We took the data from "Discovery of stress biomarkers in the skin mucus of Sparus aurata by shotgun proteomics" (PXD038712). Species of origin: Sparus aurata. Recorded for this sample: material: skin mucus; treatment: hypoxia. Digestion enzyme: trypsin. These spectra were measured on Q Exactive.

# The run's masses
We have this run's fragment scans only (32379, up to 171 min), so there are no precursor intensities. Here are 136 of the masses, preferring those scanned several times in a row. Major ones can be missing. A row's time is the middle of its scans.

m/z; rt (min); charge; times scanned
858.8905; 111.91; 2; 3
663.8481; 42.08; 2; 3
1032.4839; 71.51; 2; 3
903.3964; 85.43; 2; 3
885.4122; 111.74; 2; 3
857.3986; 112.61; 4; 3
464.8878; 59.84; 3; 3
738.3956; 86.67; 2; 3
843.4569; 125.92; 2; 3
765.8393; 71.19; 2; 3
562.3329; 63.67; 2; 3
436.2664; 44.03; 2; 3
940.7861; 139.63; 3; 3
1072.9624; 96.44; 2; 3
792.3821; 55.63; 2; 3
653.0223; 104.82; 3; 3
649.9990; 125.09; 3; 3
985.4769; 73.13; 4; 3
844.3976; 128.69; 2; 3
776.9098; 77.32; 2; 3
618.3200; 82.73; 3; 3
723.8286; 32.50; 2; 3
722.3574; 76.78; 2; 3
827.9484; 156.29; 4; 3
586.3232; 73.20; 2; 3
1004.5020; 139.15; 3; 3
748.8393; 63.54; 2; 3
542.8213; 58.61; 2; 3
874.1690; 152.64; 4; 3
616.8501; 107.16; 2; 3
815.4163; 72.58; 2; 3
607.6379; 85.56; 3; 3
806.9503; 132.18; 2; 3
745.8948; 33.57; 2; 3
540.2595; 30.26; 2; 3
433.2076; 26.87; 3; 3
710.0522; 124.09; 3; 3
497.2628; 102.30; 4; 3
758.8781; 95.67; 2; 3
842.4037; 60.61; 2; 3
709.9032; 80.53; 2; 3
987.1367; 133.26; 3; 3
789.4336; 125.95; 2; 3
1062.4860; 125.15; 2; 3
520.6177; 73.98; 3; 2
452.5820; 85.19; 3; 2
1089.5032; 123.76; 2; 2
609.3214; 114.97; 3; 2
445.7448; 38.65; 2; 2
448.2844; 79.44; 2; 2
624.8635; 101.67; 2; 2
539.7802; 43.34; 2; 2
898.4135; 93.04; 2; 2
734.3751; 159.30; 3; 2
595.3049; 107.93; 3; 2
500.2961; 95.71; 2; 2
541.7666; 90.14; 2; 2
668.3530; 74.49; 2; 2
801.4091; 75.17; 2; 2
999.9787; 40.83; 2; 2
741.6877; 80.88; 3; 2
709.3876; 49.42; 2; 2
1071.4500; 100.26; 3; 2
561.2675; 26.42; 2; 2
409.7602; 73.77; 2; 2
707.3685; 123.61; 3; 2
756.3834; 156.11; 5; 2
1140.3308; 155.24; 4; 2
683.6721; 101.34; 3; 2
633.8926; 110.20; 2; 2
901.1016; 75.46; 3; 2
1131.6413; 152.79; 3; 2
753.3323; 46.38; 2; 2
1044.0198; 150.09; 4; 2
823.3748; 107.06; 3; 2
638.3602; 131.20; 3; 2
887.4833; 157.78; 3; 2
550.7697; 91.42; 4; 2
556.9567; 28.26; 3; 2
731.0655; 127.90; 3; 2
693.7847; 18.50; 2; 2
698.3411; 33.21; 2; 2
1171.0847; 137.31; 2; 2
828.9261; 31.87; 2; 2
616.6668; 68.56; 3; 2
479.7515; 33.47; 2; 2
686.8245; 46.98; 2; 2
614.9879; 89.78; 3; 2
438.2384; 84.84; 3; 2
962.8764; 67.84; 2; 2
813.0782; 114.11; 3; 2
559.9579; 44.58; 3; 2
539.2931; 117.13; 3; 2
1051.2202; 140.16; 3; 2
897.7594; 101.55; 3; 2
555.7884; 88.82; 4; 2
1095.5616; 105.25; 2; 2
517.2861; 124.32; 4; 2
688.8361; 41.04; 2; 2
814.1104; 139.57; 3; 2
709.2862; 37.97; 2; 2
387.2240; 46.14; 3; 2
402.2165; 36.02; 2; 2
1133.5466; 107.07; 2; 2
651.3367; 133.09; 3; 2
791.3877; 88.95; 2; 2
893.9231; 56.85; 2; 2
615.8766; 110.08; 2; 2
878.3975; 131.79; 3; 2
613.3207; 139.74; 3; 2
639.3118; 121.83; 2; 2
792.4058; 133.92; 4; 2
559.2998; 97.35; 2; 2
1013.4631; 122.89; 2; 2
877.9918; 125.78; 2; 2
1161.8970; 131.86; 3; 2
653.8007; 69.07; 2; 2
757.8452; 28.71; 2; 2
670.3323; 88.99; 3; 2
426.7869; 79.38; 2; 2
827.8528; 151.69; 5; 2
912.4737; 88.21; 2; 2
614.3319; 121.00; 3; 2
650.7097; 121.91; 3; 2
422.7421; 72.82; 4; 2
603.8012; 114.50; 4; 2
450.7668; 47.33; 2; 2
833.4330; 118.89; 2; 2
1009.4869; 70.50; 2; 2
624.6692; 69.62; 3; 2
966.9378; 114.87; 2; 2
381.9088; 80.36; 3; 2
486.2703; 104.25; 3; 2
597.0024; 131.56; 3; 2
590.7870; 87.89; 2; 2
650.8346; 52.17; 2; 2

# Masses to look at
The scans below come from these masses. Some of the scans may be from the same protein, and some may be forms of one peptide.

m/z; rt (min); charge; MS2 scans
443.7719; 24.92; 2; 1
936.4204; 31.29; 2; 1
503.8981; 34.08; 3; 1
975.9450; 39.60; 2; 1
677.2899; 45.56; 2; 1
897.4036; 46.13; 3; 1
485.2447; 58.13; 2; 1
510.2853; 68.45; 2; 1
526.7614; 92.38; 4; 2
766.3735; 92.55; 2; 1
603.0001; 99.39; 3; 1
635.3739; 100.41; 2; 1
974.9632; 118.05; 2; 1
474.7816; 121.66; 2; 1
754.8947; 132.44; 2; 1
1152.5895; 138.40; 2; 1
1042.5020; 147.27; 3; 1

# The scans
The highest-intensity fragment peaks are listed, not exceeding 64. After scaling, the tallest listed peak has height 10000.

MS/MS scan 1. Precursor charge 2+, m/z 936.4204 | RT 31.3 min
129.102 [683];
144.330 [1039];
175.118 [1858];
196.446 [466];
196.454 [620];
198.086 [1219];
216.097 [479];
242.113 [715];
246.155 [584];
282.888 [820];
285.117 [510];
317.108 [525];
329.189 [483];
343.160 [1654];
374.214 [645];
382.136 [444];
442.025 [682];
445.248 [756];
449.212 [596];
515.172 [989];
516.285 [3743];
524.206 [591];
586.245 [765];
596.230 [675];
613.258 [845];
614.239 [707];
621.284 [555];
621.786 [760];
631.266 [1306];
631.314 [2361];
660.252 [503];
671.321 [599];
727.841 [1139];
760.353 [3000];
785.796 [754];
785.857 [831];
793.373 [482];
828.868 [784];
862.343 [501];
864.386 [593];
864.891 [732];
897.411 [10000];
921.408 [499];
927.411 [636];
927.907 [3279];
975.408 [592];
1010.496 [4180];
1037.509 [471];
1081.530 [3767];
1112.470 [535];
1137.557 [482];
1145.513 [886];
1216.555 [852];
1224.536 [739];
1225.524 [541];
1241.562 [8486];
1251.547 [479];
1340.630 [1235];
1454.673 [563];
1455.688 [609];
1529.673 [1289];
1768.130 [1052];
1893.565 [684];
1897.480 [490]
Peptide: GSASDNVC(+57.02)AIHEDAAQAR, 99%
Protein: Cystatin-C-like (LOC115596309, A0A671YRD3)
Peak assignments: y1+ (175.118); y2+ (246.155); y3+ (374.214); y4+ (445.248); y5+ (516.285); y6+ (631.314); y7+ (760.353); y8+ (897.411); y9+ (1010.496); y10+ (1081.530); y11+ (1241.562); y11++ (621.284); y12+ (1340.630); y13+ (1454.673); y13++ (727.841); y15++ (828.868); y16++ (864.386); b3+ (216.097); b7+ (631.266); b10+ (975.408); b11+ (1112.470); y11-NH3+ (1224.536); b3-H2O+ (198.086); b4-H2O+ (285.117); b6-NH3+ (515.172); b7-H2O+ (613.258); b7-NH3+ (614.239); parent-H2O++ (927.411); parent-NH3++ (927.907); SDN internal (317.108); HED internal (382.136); y11++ isotope (621.786); y16++ isotope (864.891); y13+ isotope (1455.688)

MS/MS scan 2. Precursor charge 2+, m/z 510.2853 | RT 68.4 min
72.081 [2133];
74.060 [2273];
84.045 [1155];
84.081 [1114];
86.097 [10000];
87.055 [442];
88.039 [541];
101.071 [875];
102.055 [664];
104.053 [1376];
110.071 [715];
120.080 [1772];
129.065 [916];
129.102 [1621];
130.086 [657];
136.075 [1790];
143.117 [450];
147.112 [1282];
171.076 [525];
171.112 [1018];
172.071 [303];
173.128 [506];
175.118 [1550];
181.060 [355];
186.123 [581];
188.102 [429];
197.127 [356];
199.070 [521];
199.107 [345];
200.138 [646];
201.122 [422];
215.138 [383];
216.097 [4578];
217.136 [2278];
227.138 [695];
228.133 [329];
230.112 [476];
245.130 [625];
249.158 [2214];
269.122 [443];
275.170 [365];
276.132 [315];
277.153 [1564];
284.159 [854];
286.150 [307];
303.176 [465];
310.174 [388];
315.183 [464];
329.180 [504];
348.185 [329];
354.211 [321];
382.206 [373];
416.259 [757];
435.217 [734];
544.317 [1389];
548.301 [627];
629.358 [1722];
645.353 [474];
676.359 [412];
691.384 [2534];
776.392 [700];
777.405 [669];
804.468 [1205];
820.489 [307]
Peptide: TGGIFQLRQ, 99%
Protein: Kinesin family member 13B (KIF13B, A0A671XLT9)
Peak assignments: y2+ (303.176); y3+ (416.259); y4+ (544.317); y5+ (691.384); y6+ (804.468); b3+ (216.097); b4+ (329.180); y1-H2O+ (129.065); y2-NH3+ (286.150); a1+ (74.060); a3+ (188.102); GGI internal (228.133); immonium Q-NH3 (84.045); immonium L/I (86.097); immonium Q (101.071); immonium F (120.080)

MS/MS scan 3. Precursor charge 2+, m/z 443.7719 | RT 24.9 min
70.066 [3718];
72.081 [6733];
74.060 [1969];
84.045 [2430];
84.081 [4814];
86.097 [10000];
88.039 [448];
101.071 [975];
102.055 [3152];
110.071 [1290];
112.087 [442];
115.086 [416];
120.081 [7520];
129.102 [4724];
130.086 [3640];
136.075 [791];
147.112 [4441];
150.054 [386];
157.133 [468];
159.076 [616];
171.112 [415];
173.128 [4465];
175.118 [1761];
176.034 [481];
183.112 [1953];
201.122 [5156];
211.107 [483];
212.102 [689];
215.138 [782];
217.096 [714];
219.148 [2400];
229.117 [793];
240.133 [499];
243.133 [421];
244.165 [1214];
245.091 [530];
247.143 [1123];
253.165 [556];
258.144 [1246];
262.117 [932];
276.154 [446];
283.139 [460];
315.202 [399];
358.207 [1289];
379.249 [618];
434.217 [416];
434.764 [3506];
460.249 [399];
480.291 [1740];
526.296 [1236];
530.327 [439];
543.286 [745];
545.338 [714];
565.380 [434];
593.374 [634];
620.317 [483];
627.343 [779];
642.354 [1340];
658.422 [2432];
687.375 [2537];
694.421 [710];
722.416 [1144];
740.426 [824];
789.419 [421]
Peptide: EVLRIEK, 85% or another sequence or form, 15%
Protein: Periplakin (PPL, A0A671V0I1)
Peak assignments: y1+ (147.112); y2+ (276.154); y4+ (545.338); y5+ (658.422); y6++ (379.249); b2+ (229.117); b6+ (740.426); y1-H2O+ (129.102); y1-NH3+ (130.086); y2-H2O+ (258.144); b2-H2O+ (211.107); b4-H2O+ (480.291); b5-H2O+ (593.374); b6-H2O+ (722.416); a1+ (102.055); a2+ (201.122); parent-H2O++ (434.764); IE-CO internal (215.138); IE internal (243.133); immonium V (72.081); immonium E-H2O (84.045); immonium K-NH3 (84.081); immonium L/I (86.097); immonium R-NH3 (112.087)
Apparently also in the isolation window: VFVANPNK/2 at m/z 444.75, with b2+ (247.143); y3+ (358.207); y5+ (543.286); y6+ (642.354); y7+ (789.419)

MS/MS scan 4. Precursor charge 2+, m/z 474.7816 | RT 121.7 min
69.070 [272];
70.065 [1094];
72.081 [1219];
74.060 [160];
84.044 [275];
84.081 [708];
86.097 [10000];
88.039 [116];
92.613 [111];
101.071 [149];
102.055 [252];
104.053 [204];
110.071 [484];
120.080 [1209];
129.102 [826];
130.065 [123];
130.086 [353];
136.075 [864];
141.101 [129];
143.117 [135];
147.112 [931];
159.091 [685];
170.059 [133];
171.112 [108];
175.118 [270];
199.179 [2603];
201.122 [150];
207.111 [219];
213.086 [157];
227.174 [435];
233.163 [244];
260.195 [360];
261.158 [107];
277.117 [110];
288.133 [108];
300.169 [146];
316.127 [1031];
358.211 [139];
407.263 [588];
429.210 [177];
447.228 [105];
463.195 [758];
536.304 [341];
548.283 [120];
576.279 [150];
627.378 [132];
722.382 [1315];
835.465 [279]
Peptide: IIWEFIK, 99%
Protein: Isocitrate dehydrogenase [NADP] (IDH2, A0A671XGY4)
Peak assignments: y1+ (147.112); y2+ (260.195); y3+ (407.263); y4+ (536.304); y5+ (722.382); y6+ (835.465); b2+ (227.174); y1-H2O+ (129.102); y1-NH3+ (130.086); a2+ (199.179); FI-CO internal (233.163); FI internal (261.158); EF internal (277.117); WE-CO internal (288.133); IW internal (300.169); WE internal (316.127); IWE internal (429.210); WEF internal (463.195); IWEF internal (576.279); immonium E-H2O (84.044); immonium K-NH3 (84.081); immonium L/I (86.097); immonium E (102.055); immonium F (120.080); immonium W (159.091)

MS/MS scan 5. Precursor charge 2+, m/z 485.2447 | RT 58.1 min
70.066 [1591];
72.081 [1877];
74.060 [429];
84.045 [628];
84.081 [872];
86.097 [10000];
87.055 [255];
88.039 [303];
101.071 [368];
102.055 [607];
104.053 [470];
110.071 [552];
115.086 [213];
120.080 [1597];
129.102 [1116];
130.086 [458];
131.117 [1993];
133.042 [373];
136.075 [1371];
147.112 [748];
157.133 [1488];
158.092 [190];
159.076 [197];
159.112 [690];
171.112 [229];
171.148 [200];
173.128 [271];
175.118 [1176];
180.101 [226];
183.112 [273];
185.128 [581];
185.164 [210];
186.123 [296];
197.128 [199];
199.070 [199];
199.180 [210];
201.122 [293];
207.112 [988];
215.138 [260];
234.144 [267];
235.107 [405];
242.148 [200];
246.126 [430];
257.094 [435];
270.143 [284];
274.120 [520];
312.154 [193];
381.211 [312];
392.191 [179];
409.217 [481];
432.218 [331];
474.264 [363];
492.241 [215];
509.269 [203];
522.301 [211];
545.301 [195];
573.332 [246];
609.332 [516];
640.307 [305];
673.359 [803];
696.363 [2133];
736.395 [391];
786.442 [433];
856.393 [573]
Peptide: LC(+57.02)SSLFSR, 99%
Protein: Kinesin family member 13B (KIF13B, A0A671XLT9)
Peak assignments: y1+ (175.118); y3+ (409.217); y4+ (522.301); y5+ (609.332); y6+ (696.363); y7+ (856.393); b2+ (274.120); y1-NH3+ (158.092); y3-NH3+ (392.191); a2+ (246.126); SL-CO internal (173.128); SL-H2O internal (183.112); SL internal (201.122); FS-CO internal (207.112); FS internal (235.107); immonium L/I (86.097); immonium F (120.080); immonium C(cam) (133.042)
Apparently also in the isolation window: AIIGALGAER/2 at m/z 485.79, with b2+ (185.128); y4+ (432.218); y5+ (545.301); y7+ (673.359); y8+ (786.442)

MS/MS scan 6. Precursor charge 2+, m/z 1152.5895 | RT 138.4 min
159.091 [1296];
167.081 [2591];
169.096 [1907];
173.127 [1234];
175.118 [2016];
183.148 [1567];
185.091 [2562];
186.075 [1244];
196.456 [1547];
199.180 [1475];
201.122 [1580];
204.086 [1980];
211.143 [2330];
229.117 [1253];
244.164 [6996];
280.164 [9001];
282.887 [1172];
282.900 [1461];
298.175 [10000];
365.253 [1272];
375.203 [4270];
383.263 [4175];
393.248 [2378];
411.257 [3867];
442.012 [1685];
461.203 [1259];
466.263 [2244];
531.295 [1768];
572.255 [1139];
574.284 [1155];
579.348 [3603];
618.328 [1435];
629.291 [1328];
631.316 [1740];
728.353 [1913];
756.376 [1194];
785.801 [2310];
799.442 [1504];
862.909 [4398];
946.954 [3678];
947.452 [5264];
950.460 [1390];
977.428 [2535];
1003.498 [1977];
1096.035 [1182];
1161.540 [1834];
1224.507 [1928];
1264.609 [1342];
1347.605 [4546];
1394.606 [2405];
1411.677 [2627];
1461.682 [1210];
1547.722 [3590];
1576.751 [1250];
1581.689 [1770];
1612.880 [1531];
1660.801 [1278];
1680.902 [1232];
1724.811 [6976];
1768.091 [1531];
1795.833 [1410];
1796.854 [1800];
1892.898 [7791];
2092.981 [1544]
Peptide: IPSLPAPTDFLSNSGTSSGVMPK selected as M+1, 99%
Protein: Enhancer of mRNA-decapping protein 4 (EDC4, A0A671V9L7)
Peak assignments: y2+ (244.164); y3+ (375.203); y5+ (531.295); y6+ (618.328); y10+ (950.460); y13+ (1264.609); y14+ (1411.677); y17+ (1724.811); y17++ (862.909); y18+ (1795.833); y19+ (1892.898); y19++ (946.954); y20++ (1003.498); b2+ (211.143); b3+ (298.175); b4+ (411.257); b6+ (579.348); b3-H2O+ (280.164); b4-H2O+ (393.248); a2+ (183.148); a4+ (383.263); PS-H2O internal (167.081); PA internal (169.096); SL-CO internal (173.127); PS internal (185.091); SL internal (201.122); PTDF internal (461.203); PSLPA internal (466.263); PTDFL internal (574.284); PAPTDF internal (629.291); y19++ isotope (947.452)

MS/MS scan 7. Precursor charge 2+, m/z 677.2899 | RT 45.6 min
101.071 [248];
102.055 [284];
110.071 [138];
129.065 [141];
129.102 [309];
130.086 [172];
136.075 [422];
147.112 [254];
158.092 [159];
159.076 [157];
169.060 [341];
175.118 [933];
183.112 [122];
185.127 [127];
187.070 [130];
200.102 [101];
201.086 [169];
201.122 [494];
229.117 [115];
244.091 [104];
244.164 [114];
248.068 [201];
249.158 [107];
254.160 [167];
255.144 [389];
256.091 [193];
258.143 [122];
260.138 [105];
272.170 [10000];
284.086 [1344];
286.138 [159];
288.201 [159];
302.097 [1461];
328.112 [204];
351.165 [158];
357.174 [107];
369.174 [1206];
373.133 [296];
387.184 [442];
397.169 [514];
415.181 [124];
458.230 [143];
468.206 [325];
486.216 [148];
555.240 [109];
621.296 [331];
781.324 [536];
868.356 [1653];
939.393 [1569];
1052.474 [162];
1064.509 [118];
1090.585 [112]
Peptide: EGDIASC(+57.02)YADPR, 99%
Protein: UDP-glucose 4-epimerase (GALE, A0A671YU19)
Peak assignments: y1+ (175.118); y2+ (272.170); y4+ (458.230); y5+ (621.296); y6+ (781.324); y7+ (868.356); y8+ (939.393); y9+ (1052.474); b2+ (187.070); b3+ (302.097); b4+ (415.181); b5+ (486.216); y1-NH3+ (158.092); y2-H2O+ (254.160); y2-NH3+ (255.144); b2-H2O+ (169.060); b3-H2O+ (284.086); b4-H2O+ (397.169); b5-H2O+ (468.206); b6-H2O+ (555.240); a1+ (102.055); a2+ (159.076); a4+ (387.184); IA internal (185.127); DI-CO internal (201.122); DI internal (229.117); SC(+57.02) internal (248.068); GDI internal (286.138); GDIA internal (357.174); immonium Y (136.075)

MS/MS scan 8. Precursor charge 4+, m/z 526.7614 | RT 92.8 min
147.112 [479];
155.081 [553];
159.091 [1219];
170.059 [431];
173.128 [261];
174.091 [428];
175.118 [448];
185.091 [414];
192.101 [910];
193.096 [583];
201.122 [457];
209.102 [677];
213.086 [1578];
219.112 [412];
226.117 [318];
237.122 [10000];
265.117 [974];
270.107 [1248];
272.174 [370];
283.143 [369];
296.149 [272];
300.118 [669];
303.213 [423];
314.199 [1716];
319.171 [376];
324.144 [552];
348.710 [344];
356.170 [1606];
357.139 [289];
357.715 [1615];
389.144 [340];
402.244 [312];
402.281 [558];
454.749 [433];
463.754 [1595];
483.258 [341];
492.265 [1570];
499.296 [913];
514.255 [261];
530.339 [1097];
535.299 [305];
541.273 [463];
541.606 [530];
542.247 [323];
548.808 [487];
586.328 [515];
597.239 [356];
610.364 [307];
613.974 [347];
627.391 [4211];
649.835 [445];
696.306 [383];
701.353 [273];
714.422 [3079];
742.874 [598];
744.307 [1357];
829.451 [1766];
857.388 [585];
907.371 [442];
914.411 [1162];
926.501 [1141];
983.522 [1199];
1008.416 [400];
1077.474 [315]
Peptide: TYFAHWSDLGPDSPQVRK, 99%
Protein: Alpha-2 globin (Q19LH2)
Peak assignments: y1+ (147.112); y2+ (303.213); y3+ (402.281); y4+ (530.339); y5+ (627.391); y5++ (314.199); y6+ (714.422); y6++ (357.715); y7+ (829.451); y8+ (926.501); y8++ (463.754); y9+ (983.522); y9++ (492.265); y10++ (548.808); y12++ (649.835); y13++ (742.874); y14+++ (541.273); y16+++ (613.974); b2+ (265.117); b8+ (1008.416); y5-NH3+ (610.364); y6-H2O++ (348.710); y8-H2O++ (454.749); y9-H2O++ (483.258); a2+ (237.122); GP internal (155.081); SP internal (185.091); AH internal (209.102); PD internal (213.086); FA internal (219.112); PQ internal (226.117); GPD internal (270.107); HW-CO internal (296.149); PDS internal (300.118); HW internal (324.144); FAH internal (356.170); GPDS internal (357.139); WSD internal (389.144); FAHW internal (542.247); immonium W (159.091); y14+++ isotope (541.606)

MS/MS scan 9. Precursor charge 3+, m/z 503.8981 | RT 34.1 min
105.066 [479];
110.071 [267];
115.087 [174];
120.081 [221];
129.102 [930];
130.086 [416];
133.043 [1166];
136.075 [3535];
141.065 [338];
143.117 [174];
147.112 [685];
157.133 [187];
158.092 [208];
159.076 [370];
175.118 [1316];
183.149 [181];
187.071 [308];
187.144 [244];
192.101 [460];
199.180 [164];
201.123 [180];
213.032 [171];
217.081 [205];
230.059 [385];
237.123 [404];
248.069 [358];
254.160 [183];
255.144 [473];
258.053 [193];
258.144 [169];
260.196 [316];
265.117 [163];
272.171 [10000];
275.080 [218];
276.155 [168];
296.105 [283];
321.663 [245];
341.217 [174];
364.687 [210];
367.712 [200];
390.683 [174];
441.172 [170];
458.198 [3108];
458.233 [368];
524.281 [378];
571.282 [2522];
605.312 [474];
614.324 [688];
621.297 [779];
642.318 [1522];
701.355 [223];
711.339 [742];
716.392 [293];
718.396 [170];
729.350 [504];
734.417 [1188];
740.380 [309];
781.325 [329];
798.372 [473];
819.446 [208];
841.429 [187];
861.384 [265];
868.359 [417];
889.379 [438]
Compared with scan 7, this peptide measures about 156.11 Da heavier. Shared peaks include that scan's y1+, y2+, y4+, y5+, y6+ and y7+. Shifted by that mass: that scan's b3+ to 458.198 (b4+ here), b4+ to 571.282 (b5+ here), b5+ to 642.318 (b6+ here).
Peptide: REGDIASC(+57.02)YADPR, 99%
Protein: UDP-glucose 4-epimerase (GALE, A0A671YU19)
Peak assignments: y1+ (175.118); y2+ (272.171); y4+ (458.233); y5+ (621.297); y6+ (781.325); y7+ (868.359); b4+ (458.198); b5+ (571.282); b6+ (642.318); b6++ (321.663); b7+ (729.350); b8+ (889.379); y1-NH3+ (158.092); y2-H2O+ (254.160); y2-NH3+ (255.144); b4-NH3+ (441.172); b7-H2O+ (711.339); a6+ (614.324); a7+ (701.355); a8+ (861.384); AS-H2O internal (141.065); AS internal (159.076); EG internal (187.071); SC(+57.02)-H2O internal (230.059); SC(+57.02) internal (248.069); immonium C(cam) (133.043); immonium Y (136.075)

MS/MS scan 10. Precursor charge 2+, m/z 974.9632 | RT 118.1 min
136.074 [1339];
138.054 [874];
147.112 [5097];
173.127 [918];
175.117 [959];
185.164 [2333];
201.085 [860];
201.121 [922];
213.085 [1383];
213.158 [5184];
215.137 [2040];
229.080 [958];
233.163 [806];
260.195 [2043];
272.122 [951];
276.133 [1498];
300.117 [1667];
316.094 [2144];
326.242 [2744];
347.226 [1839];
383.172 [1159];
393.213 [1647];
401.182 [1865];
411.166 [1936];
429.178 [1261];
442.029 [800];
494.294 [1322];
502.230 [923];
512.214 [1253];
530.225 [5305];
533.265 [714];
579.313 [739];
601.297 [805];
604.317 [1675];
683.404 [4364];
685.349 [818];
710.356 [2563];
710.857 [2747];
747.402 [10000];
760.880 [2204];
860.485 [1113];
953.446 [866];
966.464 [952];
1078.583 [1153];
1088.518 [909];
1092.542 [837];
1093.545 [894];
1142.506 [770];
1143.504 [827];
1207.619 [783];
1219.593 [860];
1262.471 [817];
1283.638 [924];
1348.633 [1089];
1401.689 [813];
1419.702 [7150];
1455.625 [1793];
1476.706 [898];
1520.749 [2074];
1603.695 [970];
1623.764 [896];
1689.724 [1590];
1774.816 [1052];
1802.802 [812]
Peptide: C(+39.99)ATITPDEARVEEFSLK, 40% or another sequence or form, 60%
Protein: Isocitrate dehydrogenase [NADP] (IDH2, A0A671XGY4), if the peptide is right
Peak assignments: y1+ (147.112); y2+ (260.195); y3+ (347.226); y4+ (494.294); y9+ (1078.583); y10+ (1207.619); y10++ (604.317); y12+ (1419.702); y12++ (710.356); y13+ (1520.749); y13++ (760.880); b3+ (316.094); b4+ (429.178); b5+ (530.225); b13+ (1455.625); b15+ (1689.724); b16+ (1802.802); y12-H2O+ (1401.689); b4-H2O+ (411.166); b5-H2O+ (512.214); a4+ (401.182); a5+ (502.230); a16+ (1774.816); SL-CO internal (173.127); EA internal (201.085); SL internal (201.121); PD internal (213.085); TI internal (215.137); y12++ isotope (710.857)

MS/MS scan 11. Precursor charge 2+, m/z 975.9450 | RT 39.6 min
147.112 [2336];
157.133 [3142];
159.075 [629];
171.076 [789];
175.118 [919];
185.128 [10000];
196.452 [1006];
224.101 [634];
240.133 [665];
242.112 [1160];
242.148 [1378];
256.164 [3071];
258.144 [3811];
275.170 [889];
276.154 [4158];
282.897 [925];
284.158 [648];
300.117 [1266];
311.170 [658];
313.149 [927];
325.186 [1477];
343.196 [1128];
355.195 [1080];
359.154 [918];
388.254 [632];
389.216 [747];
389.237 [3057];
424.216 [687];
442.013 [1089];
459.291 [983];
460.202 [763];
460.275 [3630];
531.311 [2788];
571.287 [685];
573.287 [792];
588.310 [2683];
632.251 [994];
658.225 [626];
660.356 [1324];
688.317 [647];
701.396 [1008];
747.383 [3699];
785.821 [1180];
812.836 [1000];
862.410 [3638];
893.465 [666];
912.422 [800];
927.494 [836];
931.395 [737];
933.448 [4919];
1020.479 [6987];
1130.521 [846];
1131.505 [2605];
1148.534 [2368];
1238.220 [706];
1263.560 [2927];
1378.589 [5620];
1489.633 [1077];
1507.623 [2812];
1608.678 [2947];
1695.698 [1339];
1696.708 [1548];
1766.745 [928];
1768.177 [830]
Peptide: LAASTEDDQSADSEAAIEK, 99%
Protein: Kinesin family member 13B (KIF13B, A0A671XLT9)
Peak assignments: y1+ (147.112); y2+ (276.154); y3+ (389.237); y4+ (460.275); y5+ (531.311); y6+ (660.356); y7+ (747.383); y8+ (862.410); y9+ (933.448); y10+ (1020.479); y11+ (1148.534); y12+ (1263.560); y13+ (1378.589); y14+ (1507.623); y15+ (1608.678); y16+ (1695.698); y17+ (1766.745); b2+ (185.128); b3+ (256.164); b4+ (343.196); b6+ (573.287); b7+ (688.317); b9+ (931.395); y2-H2O+ (258.144); y11-H2O+ (1130.521); y11-NH3+ (1131.505); y14-H2O+ (1489.633); b4-H2O+ (325.186); a2+ (157.133); AS internal (159.075); SEAA internal (359.154); y16+ isotope (1696.708)

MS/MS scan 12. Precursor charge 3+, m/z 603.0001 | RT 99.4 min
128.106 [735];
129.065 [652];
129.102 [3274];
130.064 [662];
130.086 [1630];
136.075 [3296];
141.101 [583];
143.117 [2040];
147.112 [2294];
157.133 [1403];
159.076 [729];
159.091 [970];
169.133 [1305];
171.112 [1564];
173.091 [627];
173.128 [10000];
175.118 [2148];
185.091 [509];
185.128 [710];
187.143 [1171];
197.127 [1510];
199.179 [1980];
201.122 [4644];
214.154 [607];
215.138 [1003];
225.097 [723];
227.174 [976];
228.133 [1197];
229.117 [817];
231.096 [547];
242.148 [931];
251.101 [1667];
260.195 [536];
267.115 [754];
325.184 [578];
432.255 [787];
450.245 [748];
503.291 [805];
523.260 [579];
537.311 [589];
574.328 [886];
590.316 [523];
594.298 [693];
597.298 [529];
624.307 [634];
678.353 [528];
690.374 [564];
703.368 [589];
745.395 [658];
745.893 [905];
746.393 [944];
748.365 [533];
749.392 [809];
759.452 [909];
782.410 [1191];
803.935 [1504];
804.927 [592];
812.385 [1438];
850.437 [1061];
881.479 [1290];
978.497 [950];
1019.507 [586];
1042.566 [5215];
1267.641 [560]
Peptide: TVVQLSHPADMQLVLR, 90%
Protein: Kinesin family member 13B (KIF13B, A0A671XLT9)
Peak assignments: y1+ (175.118); y6+ (759.452); y9+ (1042.566); y10++ (590.316); y12++ (690.374); y14++ (803.935); b2+ (201.122); y13-H2O++ (745.395); y13-NH3++ (745.893); a2+ (173.128); y13-NH3++ isotope (746.393)

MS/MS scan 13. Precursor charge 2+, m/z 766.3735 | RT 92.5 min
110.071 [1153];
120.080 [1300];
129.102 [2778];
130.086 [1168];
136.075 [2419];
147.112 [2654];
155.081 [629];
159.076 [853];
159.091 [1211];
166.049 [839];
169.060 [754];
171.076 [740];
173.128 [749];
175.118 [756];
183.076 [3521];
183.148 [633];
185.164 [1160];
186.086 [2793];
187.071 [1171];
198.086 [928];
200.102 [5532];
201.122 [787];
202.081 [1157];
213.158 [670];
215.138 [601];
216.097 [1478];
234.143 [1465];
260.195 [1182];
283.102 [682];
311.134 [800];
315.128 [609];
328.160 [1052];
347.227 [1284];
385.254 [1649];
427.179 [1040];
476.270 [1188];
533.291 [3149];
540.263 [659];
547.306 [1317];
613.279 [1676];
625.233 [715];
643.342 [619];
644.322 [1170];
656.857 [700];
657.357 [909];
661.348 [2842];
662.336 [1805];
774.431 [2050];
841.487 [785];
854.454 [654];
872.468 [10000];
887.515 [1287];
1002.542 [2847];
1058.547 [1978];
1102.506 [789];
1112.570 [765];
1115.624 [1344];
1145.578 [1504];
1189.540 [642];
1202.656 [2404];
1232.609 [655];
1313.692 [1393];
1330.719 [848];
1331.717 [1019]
Peptide: ANNSSWPIDATDLK, 99%
Protein: Enhancer of mRNA-decapping protein 4 (EDC4, A0A671V9L7)
Peak assignments: y1+ (147.112); y2+ (260.195); y4+ (476.270); y5+ (547.306); y6+ (662.336); y8+ (872.468); y9+ (1058.547); y10+ (1145.578); y11+ (1232.609); b2+ (186.086); y1-H2O+ (129.102); y1-NH3+ (130.086); y6-H2O+ (644.322); y8-H2O+ (854.454); b2-NH3+ (169.060); b3-NH3+ (283.102); PIDATD internal (613.279); immonium W (159.091)
Apparently also in the isolation window: AQQSLDLIQGELSK/2 at m/z 765.41, with b2+ (200.102); y2+ (234.143); b3+ (328.160); y3+ (347.227); y5+ (533.291); y6+ (661.348); y7+ (774.431); y8+ (887.515); y9+ (1002.542); y10+ (1115.624); y11+ (1202.656); y12+ (1330.719)

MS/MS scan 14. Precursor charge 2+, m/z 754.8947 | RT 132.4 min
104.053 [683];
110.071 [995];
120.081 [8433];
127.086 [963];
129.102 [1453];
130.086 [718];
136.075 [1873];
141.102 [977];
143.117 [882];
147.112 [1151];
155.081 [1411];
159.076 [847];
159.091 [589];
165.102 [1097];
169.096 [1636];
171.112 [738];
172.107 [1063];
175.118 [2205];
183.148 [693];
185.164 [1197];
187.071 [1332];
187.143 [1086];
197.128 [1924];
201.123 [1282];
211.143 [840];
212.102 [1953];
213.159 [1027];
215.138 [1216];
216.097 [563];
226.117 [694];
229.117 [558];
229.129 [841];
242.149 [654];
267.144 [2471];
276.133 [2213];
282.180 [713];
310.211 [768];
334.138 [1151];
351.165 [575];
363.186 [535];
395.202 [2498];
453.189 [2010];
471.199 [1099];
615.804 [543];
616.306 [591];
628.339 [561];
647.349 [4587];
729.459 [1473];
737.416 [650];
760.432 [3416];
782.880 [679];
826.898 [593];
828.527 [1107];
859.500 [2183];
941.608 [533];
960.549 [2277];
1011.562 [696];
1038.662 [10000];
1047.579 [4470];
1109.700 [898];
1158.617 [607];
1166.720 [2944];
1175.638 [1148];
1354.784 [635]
Peptide: DAFQSTVLPVFER, 99%
Protein: Enhancer of mRNA-decapping protein 4 (EDC4, A0A671V9L7)
Peak assignments: y1+ (175.118); y5+ (647.349); y6+ (760.432); y7+ (859.500); y8+ (960.549); y9+ (1047.579); y10+ (1175.638); b2+ (187.071); b3+ (334.138); y10-NH3+ (1158.617); a2+ (159.076); VLP internal (310.211); immonium F (120.081)
Apparently also in the isolation window: GPGMGAPLVTVALVAR/2 at m/z 754.93, with b2+ (155.081); b3+ (212.102); b6+ (471.199); y7+ (729.459); y8+ (828.527); y9+ (941.608); y10+ (1038.662); y11+ (1109.700); y12+ (1166.720); y14+ (1354.784)

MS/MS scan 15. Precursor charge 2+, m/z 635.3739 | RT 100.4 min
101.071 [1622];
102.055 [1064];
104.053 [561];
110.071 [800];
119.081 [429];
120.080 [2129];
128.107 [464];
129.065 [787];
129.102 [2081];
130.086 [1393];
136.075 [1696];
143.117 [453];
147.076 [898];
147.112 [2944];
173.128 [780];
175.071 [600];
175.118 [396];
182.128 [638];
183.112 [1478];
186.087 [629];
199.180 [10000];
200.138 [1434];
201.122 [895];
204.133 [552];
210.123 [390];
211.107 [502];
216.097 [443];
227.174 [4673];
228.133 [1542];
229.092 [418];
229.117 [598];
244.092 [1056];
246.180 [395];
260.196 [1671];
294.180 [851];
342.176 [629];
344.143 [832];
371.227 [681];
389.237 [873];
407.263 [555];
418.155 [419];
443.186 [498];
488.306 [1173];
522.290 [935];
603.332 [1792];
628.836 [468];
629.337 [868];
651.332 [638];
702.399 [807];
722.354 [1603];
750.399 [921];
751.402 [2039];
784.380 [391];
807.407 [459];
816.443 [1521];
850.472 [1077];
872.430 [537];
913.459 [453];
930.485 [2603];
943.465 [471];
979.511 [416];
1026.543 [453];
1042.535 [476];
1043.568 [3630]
Peptide: LILNNVDVELK, 99%
Protein: Isocitrate dehydrogenase [NADP] (IDH2, A0A671XGY4)
Peak assignments: y1+ (147.112); y2+ (260.196); y3+ (389.237); y4+ (488.306); y5+ (603.332); y6+ (702.399); y7+ (816.443); y8+ (930.485); y9+ (1043.568); y9++ (522.290); b2+ (227.174); y1-H2O+ (129.102); y1-NH3+ (130.086); y3-H2O+ (371.227); y8-NH3+ (913.459); y9-NH3+ (1026.543); a2+ (199.180); LN-CO internal (200.138); VE-CO internal (201.122); VE-H2O internal (211.107); LN internal (228.133); NN internal (229.092); VE internal (229.117); LNN internal (342.176); DVE internal (344.143); NNVD internal (443.186); immonium E (102.055)

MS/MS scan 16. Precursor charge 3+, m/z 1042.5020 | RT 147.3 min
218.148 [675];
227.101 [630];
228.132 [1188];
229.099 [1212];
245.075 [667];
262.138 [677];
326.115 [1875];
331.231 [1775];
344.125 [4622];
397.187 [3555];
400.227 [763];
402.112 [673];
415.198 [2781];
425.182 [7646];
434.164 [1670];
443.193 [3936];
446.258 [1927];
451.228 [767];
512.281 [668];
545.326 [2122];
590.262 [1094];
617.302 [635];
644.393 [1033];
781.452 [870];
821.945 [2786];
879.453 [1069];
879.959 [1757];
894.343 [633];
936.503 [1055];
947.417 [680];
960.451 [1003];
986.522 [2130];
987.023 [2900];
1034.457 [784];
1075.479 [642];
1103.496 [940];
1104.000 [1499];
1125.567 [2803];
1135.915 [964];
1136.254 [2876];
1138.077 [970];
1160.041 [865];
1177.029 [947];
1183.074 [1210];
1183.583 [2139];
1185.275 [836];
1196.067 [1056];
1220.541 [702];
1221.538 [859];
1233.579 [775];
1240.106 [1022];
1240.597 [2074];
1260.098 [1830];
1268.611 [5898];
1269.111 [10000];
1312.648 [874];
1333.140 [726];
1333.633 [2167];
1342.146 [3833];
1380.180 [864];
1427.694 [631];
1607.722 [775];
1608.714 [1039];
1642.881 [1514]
Peptide: C(+39.99)LSVFGNDYDTLDGTGVRDYIHVVDLAK, 70% or another sequence or form, 30%
Protein: UDP-glucose 4-epimerase (GALE, A0A671YU19), if the peptide is right
Peak assignments: y2+ (218.148); y3+ (331.231); y4+ (446.258); y5+ (545.326); y6+ (644.393); y7+ (781.452); y15+ (1642.881); y15++ (821.945); y16++ (879.453); y18++ (986.522); y20++ (1125.567); y21++ (1183.074); y22++ (1240.106); y23++ (1268.611); y24++ (1342.146); b3+ (344.125); b4+ (443.193); b5+ (590.262); y23-NH3++ (1260.098); y24-H2O++ (1333.140); y24-NH3++ (1333.633); b3-H2O+ (326.115); b4-H2O+ (425.182); a2+ (229.099); a4+ (415.198); FGND internal (434.164); HVVD internal (451.228); y16++ isotope (879.959); y18++ isotope (987.023); y21++ isotope (1183.583); y22++ isotope (1240.597); y23++ isotope (1269.111)

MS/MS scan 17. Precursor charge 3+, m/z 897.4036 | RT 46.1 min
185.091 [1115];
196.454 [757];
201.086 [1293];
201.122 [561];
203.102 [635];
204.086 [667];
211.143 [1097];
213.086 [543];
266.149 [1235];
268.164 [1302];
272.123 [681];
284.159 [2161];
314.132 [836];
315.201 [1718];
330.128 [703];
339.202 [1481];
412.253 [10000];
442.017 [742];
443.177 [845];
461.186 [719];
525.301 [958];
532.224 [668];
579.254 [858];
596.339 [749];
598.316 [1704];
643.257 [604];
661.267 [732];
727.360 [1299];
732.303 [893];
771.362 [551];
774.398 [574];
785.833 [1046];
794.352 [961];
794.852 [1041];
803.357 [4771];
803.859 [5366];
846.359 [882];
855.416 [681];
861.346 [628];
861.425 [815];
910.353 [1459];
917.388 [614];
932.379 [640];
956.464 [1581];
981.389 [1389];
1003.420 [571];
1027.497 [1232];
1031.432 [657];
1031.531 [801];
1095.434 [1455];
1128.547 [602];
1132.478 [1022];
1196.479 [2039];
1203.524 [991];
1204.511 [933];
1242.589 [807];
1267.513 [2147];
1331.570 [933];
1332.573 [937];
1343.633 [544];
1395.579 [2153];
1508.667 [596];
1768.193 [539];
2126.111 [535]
Peptide: TTEEAEAEAAGGETTNTATQEGEPPAK, 99%
Protein: Peptidyl-prolyl cis-trans isomerase E (PPIE, A0A671WE47)
Peak assignments: y3+ (315.201); y4+ (412.253); y6+ (598.316); y7+ (727.360); y8+ (855.416); y9+ (956.464); y10+ (1027.497); y11+ (1128.547); y12+ (1242.589); y13+ (1343.633); b2+ (203.102); b4+ (461.186); b5+ (532.224); b6+ (661.267); b7+ (732.303); b8+ (861.346); b9+ (932.379); b10+ (1003.420); y2-NH3+ (201.122); b2-H2O+ (185.091); b3-H2O+ (314.132); b4-H2O+ (443.177); b6-H2O+ (643.257); PPA internal (266.149); AEA internal (272.123); EEA internal (330.128)

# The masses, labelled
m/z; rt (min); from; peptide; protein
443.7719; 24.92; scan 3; EVLRIEK; PPL
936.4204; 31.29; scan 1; GSASDNVC(+57.02)AIHEDAAQAR; Cystatin-C-like (A0A671YRD3)
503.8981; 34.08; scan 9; REGDIASC(+57.02)YADPR; GALE
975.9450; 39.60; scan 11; LAASTEDDQSADSEAAIEK; KIF13B
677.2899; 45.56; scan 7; EGDIASC(+57.02)YADPR; GALE
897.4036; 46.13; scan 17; TTEEAEAEAAGGETTNTATQEGEPPAK; PPIE
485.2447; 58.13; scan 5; LC(+57.02)SSLFSR; KIF13B
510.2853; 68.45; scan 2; TGGIFQLRQ; KIF13B
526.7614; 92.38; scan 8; TYFAHWSDLGPDSPQVRK; Alpha-2 globin (Q19LH2)
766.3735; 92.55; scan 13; ANNSSWPIDATDLK; EDC4
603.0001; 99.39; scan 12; TVVQLSHPADMQLVLR; KIF13B
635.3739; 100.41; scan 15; LILNNVDVELK; IDH2
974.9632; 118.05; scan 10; C(+39.99)ATITPDEARVEEFSLK (only a guess); IDH2, if the peptide is right
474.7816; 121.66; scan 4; IIWEFIK; IDH2
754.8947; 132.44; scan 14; DAFQSTVLPVFER; EDC4
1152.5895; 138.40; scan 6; IPSLPAPTDFLSNSGTSSGVMPK selected as M+1; EDC4
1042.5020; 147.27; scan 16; C(+39.99)LSVFGNDYDTLDGTGVRDYIHVVDLAK (uncertain); GALE, if the peptide is right

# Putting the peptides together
- Scans 2, 5, 11 and 12: 4 peptides of Kinesin family member 13B (KIF13B, A0A671XLT9). These scans cover residues 131-138, 1031-1039, 1265-1280 and 1336-1354 of its 2050 residues.
- Scans 4 and 15: 2 peptides of Isocitrate dehydrogenase [NADP] (IDH2, A0A671XGY4). These scans cover residues 61-67 and 70-80 of its 451 residues. Scan 10 may belong here too.
- Scans 6, 13 and 14: 3 peptides of Enhancer of mRNA-decapping protein 4 (EDC4, A0A671V9L7). These scans cover residues 277-290, 571-593 and 1111-1123 of its 1393 residues.
- Scans 7 and 9: 2 peptides of UDP-glucose 4-epimerase (GALE, A0A671YU19). These scans cover residues 300-312 of its 363 residues. Scan 16 may belong here too.